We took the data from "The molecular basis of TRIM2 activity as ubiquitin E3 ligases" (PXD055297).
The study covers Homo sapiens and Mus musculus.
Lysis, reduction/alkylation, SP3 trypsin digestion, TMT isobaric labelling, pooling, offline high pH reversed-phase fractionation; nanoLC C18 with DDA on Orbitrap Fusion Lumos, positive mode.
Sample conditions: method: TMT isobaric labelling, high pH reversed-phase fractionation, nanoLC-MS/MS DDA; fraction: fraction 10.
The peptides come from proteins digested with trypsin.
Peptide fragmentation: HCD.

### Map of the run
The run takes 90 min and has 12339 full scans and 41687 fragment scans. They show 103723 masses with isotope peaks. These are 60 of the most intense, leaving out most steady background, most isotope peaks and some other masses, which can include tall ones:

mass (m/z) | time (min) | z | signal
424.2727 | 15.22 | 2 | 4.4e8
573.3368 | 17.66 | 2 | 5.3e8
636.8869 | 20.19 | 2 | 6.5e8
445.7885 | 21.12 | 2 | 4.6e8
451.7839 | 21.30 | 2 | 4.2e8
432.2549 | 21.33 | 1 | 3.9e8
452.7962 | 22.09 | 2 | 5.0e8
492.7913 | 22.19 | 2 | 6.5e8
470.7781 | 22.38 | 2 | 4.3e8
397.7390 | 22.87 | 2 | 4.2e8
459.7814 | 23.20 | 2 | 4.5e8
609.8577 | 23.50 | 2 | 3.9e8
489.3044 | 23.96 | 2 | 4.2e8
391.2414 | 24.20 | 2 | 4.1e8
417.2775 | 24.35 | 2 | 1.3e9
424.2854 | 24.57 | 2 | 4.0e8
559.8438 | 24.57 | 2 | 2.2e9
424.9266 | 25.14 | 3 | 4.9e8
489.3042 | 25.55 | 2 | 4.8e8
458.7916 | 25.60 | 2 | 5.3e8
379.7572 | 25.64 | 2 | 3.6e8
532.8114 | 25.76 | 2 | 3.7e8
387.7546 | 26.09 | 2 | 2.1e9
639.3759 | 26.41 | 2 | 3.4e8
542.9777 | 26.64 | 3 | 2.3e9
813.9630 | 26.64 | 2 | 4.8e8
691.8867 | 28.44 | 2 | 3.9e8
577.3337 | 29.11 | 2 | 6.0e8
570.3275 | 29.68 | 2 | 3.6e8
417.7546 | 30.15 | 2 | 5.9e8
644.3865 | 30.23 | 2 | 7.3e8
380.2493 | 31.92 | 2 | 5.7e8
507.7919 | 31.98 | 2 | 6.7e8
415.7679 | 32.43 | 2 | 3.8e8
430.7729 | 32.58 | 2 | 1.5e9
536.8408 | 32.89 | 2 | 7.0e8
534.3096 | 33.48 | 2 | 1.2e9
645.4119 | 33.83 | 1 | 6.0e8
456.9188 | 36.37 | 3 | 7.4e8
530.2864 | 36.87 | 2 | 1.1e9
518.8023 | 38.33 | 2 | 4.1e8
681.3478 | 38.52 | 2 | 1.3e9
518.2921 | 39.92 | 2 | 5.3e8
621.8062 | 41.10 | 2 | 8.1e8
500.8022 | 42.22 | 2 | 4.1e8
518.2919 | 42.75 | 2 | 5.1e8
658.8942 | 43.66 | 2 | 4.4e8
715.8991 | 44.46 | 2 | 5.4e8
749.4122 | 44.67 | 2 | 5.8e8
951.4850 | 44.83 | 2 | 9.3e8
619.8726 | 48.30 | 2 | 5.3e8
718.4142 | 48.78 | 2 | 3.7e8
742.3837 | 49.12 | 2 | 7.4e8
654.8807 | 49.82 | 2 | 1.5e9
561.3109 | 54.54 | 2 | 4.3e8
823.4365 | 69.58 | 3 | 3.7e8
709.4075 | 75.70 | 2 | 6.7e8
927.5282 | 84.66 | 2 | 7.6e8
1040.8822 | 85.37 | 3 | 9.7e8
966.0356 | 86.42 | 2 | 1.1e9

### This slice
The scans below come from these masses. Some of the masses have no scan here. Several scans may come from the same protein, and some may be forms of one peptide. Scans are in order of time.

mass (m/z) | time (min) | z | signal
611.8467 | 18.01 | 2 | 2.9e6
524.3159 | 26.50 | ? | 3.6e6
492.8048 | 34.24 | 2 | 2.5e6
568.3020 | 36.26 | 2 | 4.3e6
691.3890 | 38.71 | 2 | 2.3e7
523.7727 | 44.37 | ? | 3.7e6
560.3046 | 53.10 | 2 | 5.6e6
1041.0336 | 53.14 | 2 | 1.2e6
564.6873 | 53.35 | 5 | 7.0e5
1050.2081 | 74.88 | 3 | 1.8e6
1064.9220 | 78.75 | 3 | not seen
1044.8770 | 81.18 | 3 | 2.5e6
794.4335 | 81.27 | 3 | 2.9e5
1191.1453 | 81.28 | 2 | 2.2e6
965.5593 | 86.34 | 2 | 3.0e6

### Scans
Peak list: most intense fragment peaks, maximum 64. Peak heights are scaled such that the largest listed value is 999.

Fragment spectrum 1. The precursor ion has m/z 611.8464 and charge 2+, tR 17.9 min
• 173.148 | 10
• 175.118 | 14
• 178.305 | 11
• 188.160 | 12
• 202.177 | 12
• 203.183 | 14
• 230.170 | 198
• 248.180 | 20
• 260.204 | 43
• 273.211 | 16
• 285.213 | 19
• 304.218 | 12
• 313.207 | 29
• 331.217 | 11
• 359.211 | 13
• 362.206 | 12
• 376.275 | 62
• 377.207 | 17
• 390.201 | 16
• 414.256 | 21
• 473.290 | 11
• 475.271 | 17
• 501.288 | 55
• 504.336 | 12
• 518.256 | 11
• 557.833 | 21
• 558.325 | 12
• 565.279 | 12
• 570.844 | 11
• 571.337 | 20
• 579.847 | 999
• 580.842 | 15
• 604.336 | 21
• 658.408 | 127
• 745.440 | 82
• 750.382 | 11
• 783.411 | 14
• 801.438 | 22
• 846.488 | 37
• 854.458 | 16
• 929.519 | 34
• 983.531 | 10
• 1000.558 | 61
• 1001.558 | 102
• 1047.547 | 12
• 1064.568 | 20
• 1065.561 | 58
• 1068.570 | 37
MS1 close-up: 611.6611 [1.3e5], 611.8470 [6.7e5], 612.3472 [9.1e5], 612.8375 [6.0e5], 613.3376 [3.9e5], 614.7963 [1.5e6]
Assigned peaks:
intact tag 230.170
y1 376.275
b1 377.207
b2-CH4SO 414.256
b3-CH4SO 501.288
y2 504.336
prec-CH4SO++ 579.847
y4 658.408
y5 745.440
y6 846.488
Peptide candidates:
- [TMT6plex]-M[Oxidation]TSPGQK[TMT6plex]: fairly confident
Source protein: WD repeat-containing protein 43 (Wdr43, Q6ZQL4)

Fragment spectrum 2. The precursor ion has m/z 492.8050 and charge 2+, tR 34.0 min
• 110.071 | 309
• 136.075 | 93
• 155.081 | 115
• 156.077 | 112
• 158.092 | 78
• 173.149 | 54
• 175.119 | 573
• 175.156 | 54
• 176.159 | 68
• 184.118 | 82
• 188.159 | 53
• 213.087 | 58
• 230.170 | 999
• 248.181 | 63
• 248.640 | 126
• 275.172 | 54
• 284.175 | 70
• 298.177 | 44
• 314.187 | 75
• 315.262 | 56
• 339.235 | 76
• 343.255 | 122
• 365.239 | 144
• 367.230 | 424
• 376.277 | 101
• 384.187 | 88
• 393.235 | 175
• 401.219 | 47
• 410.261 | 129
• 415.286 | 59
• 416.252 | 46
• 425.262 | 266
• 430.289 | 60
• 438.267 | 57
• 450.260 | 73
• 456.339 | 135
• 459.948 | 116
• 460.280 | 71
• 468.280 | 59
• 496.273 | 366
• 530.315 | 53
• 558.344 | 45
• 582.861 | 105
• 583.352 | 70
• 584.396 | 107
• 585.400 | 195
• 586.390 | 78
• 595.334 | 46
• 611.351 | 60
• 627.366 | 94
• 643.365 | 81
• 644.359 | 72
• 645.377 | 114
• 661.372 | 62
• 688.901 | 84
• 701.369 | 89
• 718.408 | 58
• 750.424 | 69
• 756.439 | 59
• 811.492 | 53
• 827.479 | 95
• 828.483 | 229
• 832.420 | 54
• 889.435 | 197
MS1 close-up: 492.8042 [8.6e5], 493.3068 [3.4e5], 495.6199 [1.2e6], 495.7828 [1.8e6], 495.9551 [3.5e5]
Assigned peaks: nothing assigned
Peptide candidates: unassigned

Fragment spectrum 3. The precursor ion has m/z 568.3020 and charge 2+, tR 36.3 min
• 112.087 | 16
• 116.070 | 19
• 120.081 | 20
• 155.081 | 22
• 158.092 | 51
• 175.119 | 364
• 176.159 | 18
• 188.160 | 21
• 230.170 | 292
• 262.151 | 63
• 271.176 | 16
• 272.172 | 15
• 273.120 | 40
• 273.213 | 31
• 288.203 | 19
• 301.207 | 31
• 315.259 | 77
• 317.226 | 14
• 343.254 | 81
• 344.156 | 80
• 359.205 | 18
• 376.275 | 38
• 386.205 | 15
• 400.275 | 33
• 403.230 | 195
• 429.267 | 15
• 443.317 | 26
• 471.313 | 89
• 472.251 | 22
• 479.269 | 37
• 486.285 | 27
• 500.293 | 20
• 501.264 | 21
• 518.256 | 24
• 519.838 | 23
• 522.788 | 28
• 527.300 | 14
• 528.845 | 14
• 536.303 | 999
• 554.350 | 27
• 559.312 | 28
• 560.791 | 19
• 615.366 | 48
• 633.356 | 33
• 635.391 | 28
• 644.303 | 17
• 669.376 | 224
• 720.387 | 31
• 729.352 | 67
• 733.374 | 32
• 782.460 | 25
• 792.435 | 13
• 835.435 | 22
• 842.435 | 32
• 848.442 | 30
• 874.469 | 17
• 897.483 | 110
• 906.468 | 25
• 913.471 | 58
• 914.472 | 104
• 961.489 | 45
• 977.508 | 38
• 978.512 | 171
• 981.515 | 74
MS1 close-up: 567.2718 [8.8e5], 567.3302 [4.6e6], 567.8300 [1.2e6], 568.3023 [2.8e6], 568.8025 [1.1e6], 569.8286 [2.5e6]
Assigned peaks:
imm(R-NH3) 112.087
y1-NH3 158.092
y1 175.119
intact tag 230.170
y2-NH3 273.120
a1 315.259
b1 343.254
y3-NH3 386.205
b2 400.275
y3 403.230
a3 443.317
b3 471.313
y4 518.256
prec-CH4SO++ 536.303
b4-CH4SO 554.350
b5-CH4SO 669.376
y7-CH4SO 729.352
b5 733.374
b6-CH4SO 782.460
b7-CH4SO 897.483
b7 961.489
Peptide candidates:
- [TMT6plex]-LGAM[Oxidation]DLDR: confident
Source protein: WD repeat-containing protein 43 (Wdr43, Q6ZQL4)

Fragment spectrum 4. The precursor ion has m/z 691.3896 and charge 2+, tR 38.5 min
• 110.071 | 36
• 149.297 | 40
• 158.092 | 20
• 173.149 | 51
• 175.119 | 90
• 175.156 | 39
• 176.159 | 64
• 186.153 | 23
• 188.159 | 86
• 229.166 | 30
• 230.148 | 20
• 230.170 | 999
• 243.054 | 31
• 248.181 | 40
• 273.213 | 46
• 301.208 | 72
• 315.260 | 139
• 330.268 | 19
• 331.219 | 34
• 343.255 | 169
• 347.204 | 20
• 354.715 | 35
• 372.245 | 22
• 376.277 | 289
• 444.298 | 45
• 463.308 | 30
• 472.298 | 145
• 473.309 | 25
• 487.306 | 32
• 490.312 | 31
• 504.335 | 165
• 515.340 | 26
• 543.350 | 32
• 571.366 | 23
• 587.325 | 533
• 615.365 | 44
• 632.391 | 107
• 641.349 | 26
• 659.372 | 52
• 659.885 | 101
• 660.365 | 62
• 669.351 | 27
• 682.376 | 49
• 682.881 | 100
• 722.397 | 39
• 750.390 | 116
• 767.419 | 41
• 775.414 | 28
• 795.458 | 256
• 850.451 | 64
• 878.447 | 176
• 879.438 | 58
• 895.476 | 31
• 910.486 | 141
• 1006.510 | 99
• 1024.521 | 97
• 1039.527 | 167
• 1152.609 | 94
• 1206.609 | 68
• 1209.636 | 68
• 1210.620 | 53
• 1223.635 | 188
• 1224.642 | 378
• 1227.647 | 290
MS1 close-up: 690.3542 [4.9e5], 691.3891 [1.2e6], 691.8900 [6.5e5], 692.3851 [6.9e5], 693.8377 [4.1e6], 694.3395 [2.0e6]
Assigned peaks:
intact tag 230.170
a1 315.260
b1 343.255
y1 376.277
a2 444.298
b2 472.298
y2-NH3 487.306
y2 504.335
b3 587.325
y3-NH3 615.365
y3 632.391
prec-NH3++ 682.881
a4 722.397
b4 750.390
y4 795.458
a5 850.451
b5 878.447
y5 910.486
b6 1006.510
y6 1039.527
Peptide candidates:
- [TMT6plex]-LEDYQQK[TMT6plex]: confident
Source protein: Nuclear pore complex protein Nup160 (Nup160, Q9Z0W3)

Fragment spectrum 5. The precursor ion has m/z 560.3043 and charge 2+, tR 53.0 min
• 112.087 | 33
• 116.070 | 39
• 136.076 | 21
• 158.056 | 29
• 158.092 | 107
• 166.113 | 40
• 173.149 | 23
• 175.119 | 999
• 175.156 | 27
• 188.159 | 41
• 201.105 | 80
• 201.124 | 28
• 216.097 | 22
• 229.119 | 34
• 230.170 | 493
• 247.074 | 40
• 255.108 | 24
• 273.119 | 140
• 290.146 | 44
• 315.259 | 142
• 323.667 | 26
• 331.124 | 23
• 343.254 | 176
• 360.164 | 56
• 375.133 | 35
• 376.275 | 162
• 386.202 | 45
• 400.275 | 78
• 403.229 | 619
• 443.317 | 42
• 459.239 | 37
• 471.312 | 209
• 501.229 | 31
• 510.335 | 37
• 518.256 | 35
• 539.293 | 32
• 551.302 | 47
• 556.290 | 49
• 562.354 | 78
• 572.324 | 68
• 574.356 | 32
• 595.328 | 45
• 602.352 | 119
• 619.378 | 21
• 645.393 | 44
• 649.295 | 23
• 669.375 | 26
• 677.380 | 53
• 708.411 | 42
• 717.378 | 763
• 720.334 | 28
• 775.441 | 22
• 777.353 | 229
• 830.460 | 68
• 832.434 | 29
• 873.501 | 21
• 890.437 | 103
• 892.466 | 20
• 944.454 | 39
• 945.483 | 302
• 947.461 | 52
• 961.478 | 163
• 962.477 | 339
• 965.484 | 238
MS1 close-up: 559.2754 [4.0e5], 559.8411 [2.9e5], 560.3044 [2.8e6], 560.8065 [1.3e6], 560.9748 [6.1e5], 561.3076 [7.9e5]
Compared with scan 3, the neutral mass is about 16.00 Da lighter. The peaks in common include that scan's b1, b2, b3, y1, y3 and y4. Shifted by that mass: that scan's b5 to 717.378, b7 to 945.483.
Assigned peaks:
imm(R-NH3) 112.087
y1-NH3 158.092
y1 175.119
internal DL-CO 201.124
internal DL 229.119
intact tag 230.170
internal MD 247.074
y2-NH3 273.119
y2 290.146
a1 315.259
b1 343.254
internal GAMD 375.133
y3-NH3 386.202
b2 400.275
y3 403.229
a3 443.317
b3 471.312
y4-NH3 501.229
y4 518.256
prec-H2O++ 551.302
a4 574.356
b4 602.352
y5 649.295
b5 717.378
y6 720.334
y7 777.353
b6 830.460
b7 945.483
Peptide candidates:
- [TMT6plex]-LGAMDLDR: confident
Source protein: WD repeat-containing protein 43 (Wdr43, Q6ZQL4)

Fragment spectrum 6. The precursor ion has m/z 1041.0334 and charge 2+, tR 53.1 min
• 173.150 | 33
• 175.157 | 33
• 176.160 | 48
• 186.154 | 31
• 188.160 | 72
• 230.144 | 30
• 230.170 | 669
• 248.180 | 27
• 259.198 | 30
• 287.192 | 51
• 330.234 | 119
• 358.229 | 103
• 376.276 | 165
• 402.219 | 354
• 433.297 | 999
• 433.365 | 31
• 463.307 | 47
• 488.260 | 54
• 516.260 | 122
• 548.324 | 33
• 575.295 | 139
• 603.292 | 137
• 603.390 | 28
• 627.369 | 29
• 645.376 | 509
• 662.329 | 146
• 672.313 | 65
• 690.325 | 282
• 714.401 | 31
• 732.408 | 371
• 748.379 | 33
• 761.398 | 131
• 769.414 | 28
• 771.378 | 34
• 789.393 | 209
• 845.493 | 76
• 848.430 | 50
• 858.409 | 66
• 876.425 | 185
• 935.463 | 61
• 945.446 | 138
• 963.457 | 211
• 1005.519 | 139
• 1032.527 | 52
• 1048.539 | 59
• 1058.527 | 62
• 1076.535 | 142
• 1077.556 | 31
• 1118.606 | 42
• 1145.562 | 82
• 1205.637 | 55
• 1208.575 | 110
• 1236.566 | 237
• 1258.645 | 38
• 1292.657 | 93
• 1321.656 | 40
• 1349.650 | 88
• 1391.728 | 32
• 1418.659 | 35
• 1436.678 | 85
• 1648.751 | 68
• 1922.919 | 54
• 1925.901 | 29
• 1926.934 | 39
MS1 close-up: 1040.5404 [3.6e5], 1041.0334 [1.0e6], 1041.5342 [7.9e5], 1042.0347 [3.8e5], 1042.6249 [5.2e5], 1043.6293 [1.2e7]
Assigned peaks:
intact tag 230.170
a1 259.198
b1 287.192
y1 376.276
b2 402.219
y2 433.297
a3 488.260
b3 516.260
y3 548.324
a4 575.295
b4 603.292
y4-H2O 627.369
y4 645.376
a5 662.329
b5-H2O 672.313
b5 690.325
y5-H2O 714.401
y5 732.408
a6 761.398
b6-H2O 771.378
b6 789.393
y6 845.493
a7 848.430
b7-H2O 858.409
b7 876.425
a8 935.463
b8-H2O 945.446
b8 963.457
y7 1005.519
prec-NH3++ 1032.527
a9 1048.539
b9-H2O 1058.527
b9 1076.535
y8 1118.606
y9 1205.637
a10 1208.575
b10 1236.566
a11 1321.656
b11 1349.650
y11 1391.728
b12 1436.678
b14 1648.751
Peptide candidates:
- [TMT6plex]-GDNSSVSSLC[Carbamidomethyl]ISPDGK[TMT6plex]: confident
Source protein: WD repeat-containing protein 43 (Wdr43, Q6ZQL4)

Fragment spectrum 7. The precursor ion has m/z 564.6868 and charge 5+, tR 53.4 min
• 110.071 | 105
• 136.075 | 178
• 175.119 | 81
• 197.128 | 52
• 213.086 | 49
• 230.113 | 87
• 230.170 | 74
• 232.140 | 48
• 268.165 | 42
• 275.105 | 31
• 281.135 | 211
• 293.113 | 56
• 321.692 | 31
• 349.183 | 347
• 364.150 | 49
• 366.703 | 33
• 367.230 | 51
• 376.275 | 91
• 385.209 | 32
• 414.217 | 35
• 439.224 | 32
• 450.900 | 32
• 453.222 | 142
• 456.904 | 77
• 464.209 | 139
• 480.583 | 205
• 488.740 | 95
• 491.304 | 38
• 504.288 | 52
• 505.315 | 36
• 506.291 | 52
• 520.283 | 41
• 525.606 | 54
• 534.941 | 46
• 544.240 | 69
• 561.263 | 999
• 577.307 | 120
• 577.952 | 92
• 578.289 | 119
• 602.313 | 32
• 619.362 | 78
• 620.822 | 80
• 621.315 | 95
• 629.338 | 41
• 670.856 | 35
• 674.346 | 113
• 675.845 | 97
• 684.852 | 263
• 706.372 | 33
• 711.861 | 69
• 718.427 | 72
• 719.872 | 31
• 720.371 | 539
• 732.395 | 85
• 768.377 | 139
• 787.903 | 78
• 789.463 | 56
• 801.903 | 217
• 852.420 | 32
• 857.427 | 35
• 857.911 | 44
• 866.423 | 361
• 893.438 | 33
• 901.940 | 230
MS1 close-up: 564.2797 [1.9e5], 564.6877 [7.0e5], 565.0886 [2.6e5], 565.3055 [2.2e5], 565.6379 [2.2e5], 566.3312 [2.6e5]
Assigned peaks:
imm(H) 110.071
imm(Y) 136.075
y1 175.119
internal PD 213.086
internal TQ 230.113
intact tag 230.170
internal YE-H2O 275.105
y5++ 281.135
internal YE 293.113
y3 349.183
internal AYE 364.150
b4++ 366.703
b1 367.230
b8+++ 385.209
b9+++ 414.217
b10+++ 456.904
y4 464.209
b11+++ 480.583
b2 504.288
b7++ 520.283
b12+++ 534.941
y5-NH3 544.240
y5 561.263
b8++ 577.307
b13+++ 577.952
b13+++ isotope 578.289
b9++ 620.822
y6 674.346
b10-H2O++ 675.845
b10++ 684.852
b11-NH3++ 711.861
b11++ 720.371
b4 732.395
b12++ 801.903
b13-NH3++ 857.911
b13++ 866.423
b14++ 901.940
Peptide candidates:
- [TMT6plex]-HHLDLGHNSQAYEALTQIPDSSR picked at isotope +1: confident
Source protein: Nuclear pore complex protein Nup160 (Nup160, Q9Z0W3)

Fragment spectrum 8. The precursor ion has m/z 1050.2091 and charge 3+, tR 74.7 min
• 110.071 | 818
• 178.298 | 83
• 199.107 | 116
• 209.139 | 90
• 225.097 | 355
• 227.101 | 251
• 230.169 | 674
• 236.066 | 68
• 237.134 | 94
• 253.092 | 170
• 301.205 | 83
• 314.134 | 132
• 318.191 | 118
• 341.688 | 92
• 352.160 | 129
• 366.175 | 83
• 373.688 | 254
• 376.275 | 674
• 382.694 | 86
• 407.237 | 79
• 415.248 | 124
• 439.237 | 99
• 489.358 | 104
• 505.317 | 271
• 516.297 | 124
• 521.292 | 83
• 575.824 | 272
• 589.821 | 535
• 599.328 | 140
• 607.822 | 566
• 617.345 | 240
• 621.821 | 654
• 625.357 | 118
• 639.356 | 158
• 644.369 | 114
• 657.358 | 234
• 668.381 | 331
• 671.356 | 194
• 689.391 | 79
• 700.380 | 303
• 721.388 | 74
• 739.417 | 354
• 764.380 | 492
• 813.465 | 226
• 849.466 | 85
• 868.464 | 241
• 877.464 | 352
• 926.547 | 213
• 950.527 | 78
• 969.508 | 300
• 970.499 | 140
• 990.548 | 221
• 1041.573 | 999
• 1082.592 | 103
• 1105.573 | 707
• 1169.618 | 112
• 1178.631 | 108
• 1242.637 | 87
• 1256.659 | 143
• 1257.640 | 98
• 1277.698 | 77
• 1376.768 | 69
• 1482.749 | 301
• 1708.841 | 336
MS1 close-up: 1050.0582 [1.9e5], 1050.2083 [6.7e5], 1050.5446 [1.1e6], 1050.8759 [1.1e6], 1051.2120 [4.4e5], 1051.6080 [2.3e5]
Assigned peaks:
imm(H) 110.071
internal PE-CO 199.107
internal HV-CO 209.139
internal DH-CO 225.097
internal PE 227.101
intact tag 230.169
internal HV 237.134
internal DH 253.092
b1 301.205
internal PES 314.134
internal DHV 352.160
internal IDH 366.175
y1 376.275
b3 415.248
y2 505.317
b4 516.297
b5-H2O 599.328
b5 617.345
b10++ 621.821
y3 668.381
b11++ 671.356
b6-CH4SO 700.380
y4 739.417
b6 764.380
b7-CH4SO 813.465
a7 849.466
y5 868.464
b7 877.464
b8-CH4SO 926.547
y6 969.508
b8 990.548
b9-CH4SO 1041.573
y7 1082.592
b9 1105.573
y8 1169.618
b10-CH4SO 1178.631
b10 1242.637
y9 1256.659
y20-H2O++ 1257.640
b11-CH4SO 1277.698
b12-CH4SO 1376.768
y11 1482.749
y13 1708.841
Peptide candidates:
- [TMT6plex]-AGGTTM[Oxidation]IIDHVVPEPESSLTEAYEK[TMT6plex]: confident
Source protein: Dihydropyrimidinase-related protein 3 (Dpysl3, Q62188)

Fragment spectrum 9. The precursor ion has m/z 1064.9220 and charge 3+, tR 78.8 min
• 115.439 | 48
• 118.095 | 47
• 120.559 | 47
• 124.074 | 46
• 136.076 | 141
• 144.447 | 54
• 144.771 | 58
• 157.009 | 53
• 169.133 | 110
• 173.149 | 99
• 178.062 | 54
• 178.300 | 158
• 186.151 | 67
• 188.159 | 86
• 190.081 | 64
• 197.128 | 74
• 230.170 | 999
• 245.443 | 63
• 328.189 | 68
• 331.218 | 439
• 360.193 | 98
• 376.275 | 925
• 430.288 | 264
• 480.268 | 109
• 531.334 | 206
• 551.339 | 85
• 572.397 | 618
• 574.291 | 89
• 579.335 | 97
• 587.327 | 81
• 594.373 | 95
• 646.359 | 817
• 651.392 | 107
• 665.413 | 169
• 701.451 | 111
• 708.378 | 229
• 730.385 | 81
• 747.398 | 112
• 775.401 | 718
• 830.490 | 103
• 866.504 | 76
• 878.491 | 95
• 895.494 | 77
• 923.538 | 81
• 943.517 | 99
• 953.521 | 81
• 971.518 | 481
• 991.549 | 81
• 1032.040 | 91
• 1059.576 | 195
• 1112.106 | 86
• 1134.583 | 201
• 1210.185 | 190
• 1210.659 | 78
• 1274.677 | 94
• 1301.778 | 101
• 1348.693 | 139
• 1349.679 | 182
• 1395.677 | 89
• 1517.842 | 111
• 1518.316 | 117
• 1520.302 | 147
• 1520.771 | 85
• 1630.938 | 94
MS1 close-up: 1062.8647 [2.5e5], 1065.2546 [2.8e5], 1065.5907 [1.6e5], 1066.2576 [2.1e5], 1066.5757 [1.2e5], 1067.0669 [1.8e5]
Assigned peaks:
imm(Y) 136.076
internal PV-CO 169.133
internal PV 197.128
intact tag 230.170
internal VDL 328.189
b1 331.218
internal PVY 360.193
y1 376.275
b2 430.288
b3 531.334
y3 572.397
internal PVYVD 574.291
y6++ 594.373
b4 646.359
y7++ 651.392
y4 701.451
b5 775.401
y5 830.490
y11++ 866.504
b7-H2O 953.521
b7 971.518
b8 1134.583
y7 1301.778
b10 1348.693
y9 1517.842
y10 1630.938
Peptide candidates:
- [TMT6plex]-TVTDEPVYVDLTLSENK[TMT6plex]EEPVK[TMT6plex]: confident
Source protein: WD repeat-containing protein 43 (Wdr43, Q6ZQL4)

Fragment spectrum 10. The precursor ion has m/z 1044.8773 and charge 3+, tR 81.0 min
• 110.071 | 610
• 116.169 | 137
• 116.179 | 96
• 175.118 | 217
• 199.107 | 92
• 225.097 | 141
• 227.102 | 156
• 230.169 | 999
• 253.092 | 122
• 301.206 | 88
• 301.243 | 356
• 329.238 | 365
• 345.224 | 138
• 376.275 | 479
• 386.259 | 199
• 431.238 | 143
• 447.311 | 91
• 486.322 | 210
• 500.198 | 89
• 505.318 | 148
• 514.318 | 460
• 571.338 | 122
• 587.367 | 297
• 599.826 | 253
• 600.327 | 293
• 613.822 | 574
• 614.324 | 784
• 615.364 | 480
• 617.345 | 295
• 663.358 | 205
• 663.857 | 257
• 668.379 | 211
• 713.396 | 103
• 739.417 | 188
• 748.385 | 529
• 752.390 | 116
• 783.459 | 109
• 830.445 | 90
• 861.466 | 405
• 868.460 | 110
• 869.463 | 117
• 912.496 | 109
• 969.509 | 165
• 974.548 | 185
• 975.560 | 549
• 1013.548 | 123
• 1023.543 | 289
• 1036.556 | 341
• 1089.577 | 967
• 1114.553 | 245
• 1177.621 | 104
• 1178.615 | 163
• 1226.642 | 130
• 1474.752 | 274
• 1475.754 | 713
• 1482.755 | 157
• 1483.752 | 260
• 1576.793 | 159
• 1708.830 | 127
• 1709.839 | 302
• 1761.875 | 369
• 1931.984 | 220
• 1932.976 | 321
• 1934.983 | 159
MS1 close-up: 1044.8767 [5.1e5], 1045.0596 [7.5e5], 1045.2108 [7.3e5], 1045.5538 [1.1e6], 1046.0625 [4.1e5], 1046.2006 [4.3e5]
Relative to scan 8, the neutral mass is about 16.00 Da lighter. Shared peaks include that scan's y1, y2, y3, y4, y5, y6, y11 and y13. Moved by the same mass: scan 8's b6 to 748.385, b7 to 861.466, b8 to 974.548, b9 to 1089.577, b10 to 1226.642.
Assigned peaks:
imm(H) 110.071
intact tag 230.169
b1 301.206
y1 376.275
y2 505.318
b10++ 613.822
b10++ isotope 614.324
b5 617.345
b11++ 663.358
b11++ isotope 663.857
y3 668.379
y4 739.417
b6 748.385
b7 861.466
y5 868.460
y5 isotope 869.463
y6 969.509
b8 974.548
b9 1089.577
b10 1226.642
y11 1482.755
y11 isotope 1483.752
y13 1708.830
Peptide candidates:
- [TMT6plex]-AGGTTMIIDHVVPEPESSLTEAYEK[TMT6plex]: confident
Source protein: Dihydropyrimidinase-related protein 3 (Dpysl3, Q62188)

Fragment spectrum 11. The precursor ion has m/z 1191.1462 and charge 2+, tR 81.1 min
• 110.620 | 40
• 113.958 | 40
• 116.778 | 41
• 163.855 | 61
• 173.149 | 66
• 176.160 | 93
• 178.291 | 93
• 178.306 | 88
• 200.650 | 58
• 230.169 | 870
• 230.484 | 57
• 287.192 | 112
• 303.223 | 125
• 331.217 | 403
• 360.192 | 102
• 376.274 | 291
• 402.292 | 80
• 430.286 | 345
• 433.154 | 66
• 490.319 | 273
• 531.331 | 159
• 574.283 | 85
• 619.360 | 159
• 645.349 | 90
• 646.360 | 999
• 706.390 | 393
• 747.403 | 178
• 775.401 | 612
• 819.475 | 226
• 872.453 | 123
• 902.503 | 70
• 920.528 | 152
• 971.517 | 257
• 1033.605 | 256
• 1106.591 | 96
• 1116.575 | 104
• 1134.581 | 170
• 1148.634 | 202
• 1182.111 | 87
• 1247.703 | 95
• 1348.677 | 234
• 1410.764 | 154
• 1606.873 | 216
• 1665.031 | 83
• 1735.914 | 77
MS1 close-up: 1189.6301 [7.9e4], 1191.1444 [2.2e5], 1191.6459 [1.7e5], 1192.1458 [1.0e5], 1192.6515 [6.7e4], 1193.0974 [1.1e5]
Against scan 9, the neutral mass is about 811.47 Da lighter. Shared peaks include that scan's b2, b3, b4, b5, b7, b8, b10 and y1. Shifted by that mass: that scan's y7 to 490.319 (y2 here), y9 to 706.390 (y4 here), y10 to 819.475 (y5 here).
Assigned peaks:
intact tag 230.169
a1 303.223
b1 331.217
internal PVY 360.192
y1 376.274
a2 402.292
b2 430.286
y2 490.319
b3 531.331
internal PVYVD 574.283
y3 619.360
b4 646.360
y4 706.390
a5 747.403
b5 775.401
y5 819.475
b6 872.453
y6-H2O 902.503
y6 920.528
b7 971.517
y7 1033.605
a8 1106.591
b8-H2O 1116.575
b8 1134.581
y8 1148.634
y9 1247.703
b10 1348.677
y10 1410.764
y12 1606.873
y13 1735.914
Peptide candidates:
- [TMT6plex]-TVTDEPVYVDLTLSENK[TMT6plex]: confident
Source protein: WD repeat-containing protein 43 (Wdr43, Q6ZQL4)

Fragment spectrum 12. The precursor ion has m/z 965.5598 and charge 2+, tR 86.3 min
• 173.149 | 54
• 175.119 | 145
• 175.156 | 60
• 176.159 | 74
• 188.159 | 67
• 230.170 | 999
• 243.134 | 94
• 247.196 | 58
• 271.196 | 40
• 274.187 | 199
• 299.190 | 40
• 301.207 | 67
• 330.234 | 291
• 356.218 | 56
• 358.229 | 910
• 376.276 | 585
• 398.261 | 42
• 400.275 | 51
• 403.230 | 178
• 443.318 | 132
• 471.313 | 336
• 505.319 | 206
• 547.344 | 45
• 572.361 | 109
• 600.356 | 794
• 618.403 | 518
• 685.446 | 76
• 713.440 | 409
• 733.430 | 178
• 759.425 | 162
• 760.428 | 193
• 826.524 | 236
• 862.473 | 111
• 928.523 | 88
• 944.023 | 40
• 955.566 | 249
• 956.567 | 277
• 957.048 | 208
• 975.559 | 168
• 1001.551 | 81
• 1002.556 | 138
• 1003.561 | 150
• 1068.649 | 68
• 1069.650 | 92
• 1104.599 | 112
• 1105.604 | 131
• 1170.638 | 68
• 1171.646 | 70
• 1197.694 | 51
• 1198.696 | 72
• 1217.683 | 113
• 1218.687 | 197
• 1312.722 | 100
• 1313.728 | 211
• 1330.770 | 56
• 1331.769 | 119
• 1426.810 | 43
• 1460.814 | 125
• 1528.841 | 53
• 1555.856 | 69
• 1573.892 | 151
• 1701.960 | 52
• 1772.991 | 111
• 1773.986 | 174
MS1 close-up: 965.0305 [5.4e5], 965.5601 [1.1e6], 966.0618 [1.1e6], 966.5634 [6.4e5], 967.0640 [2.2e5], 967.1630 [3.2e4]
Assigned peaks:
intact tag 230.170
internal IE 243.134
a1 330.234
internal IEI 356.218
b1 358.229
y1 376.276
a2 443.318
b2 471.313
y2 505.319
a3 572.361
b3 600.356
y3 618.403
a4 685.446
b4 713.440
y4 733.430
b5 826.524
y5 862.473
b6 955.566
b6 isotope 956.567
prec-NH3++ 957.048
y6 975.559
b7 1068.649
y7 1104.599
y7 isotope 1105.604
b8 1197.694
b8 isotope 1198.696
y8 1217.683
b9 1312.722
y9 1330.770
y11-NH3 1555.856
Peptide candidates:
- [TMT6plex]-QIEILELEDLEK[TMT6plex]: confident
Source protein: Nuclear pore complex protein Nup160 (Nup160, Q9Z0W3)
Likely co-fragmented peptide: [TMT6plex]-AVFVDLEPTVIDEVR/2 at m/z 966.04, with y1 175.119, y2 274.187, b2 400.275, y3 403.230, b3 547.344, b7 1003.561, y10 1170.638, b12 1528.841

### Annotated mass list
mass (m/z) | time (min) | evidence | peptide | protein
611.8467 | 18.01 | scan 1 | [TMT6plex]-M[Oxidation]TSPGQK[TMT6plex] | Wdr43
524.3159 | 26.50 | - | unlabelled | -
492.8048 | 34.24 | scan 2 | unlabelled | -
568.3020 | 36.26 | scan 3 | [TMT6plex]-LGAM[Oxidation]DLDR | Wdr43
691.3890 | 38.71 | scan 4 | [TMT6plex]-LEDYQQK[TMT6plex] | Nup160
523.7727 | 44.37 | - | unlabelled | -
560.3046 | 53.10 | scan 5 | [TMT6plex]-LGAMDLDR | Wdr43
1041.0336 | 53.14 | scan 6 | [TMT6plex]-GDNSSVSSLC[Carbamidomethyl]ISPDGK[TMT6plex] | Wdr43
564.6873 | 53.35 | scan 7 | [TMT6plex]-HHLDLGHNSQAYEALTQIPDSSR picked at isotope +1 | Nup160
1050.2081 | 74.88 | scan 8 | [TMT6plex]-AGGTTM[Oxidation]IIDHVVPEPESSLTEAYEK[TMT6plex] | Dpysl3
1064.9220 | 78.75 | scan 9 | [TMT6plex]-TVTDEPVYVDLTLSENK[TMT6plex]EEPVK[TMT6plex] | Wdr43
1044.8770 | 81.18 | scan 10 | [TMT6plex]-AGGTTMIIDHVVPEPESSLTEAYEK[TMT6plex] | Dpysl3
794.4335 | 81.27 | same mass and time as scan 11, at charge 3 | [TMT6plex]-TVTDEPVYVDLTLSENK[TMT6plex] | Wdr43
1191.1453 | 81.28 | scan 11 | [TMT6plex]-TVTDEPVYVDLTLSENK[TMT6plex] | Wdr43
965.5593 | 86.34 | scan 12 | [TMT6plex]-QIEILELEDLEK[TMT6plex] | Nup160

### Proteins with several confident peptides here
- Scans 1, 3, 5, 6, 9 and 11: 5 peptides of WD repeat-containing protein 43 (Wdr43, Q6ZQL4). These scans cover residues 166-181, 264-285, 441-448 and 586-592 of its 677 residues.
- Scans 4, 7 and 12: 3 peptides of Nuclear pore complex protein Nup160 (Nup160, Q9Z0W3). These scans cover residues 973-995, 1140-1151 and 1382-1388 of its 1402 residues.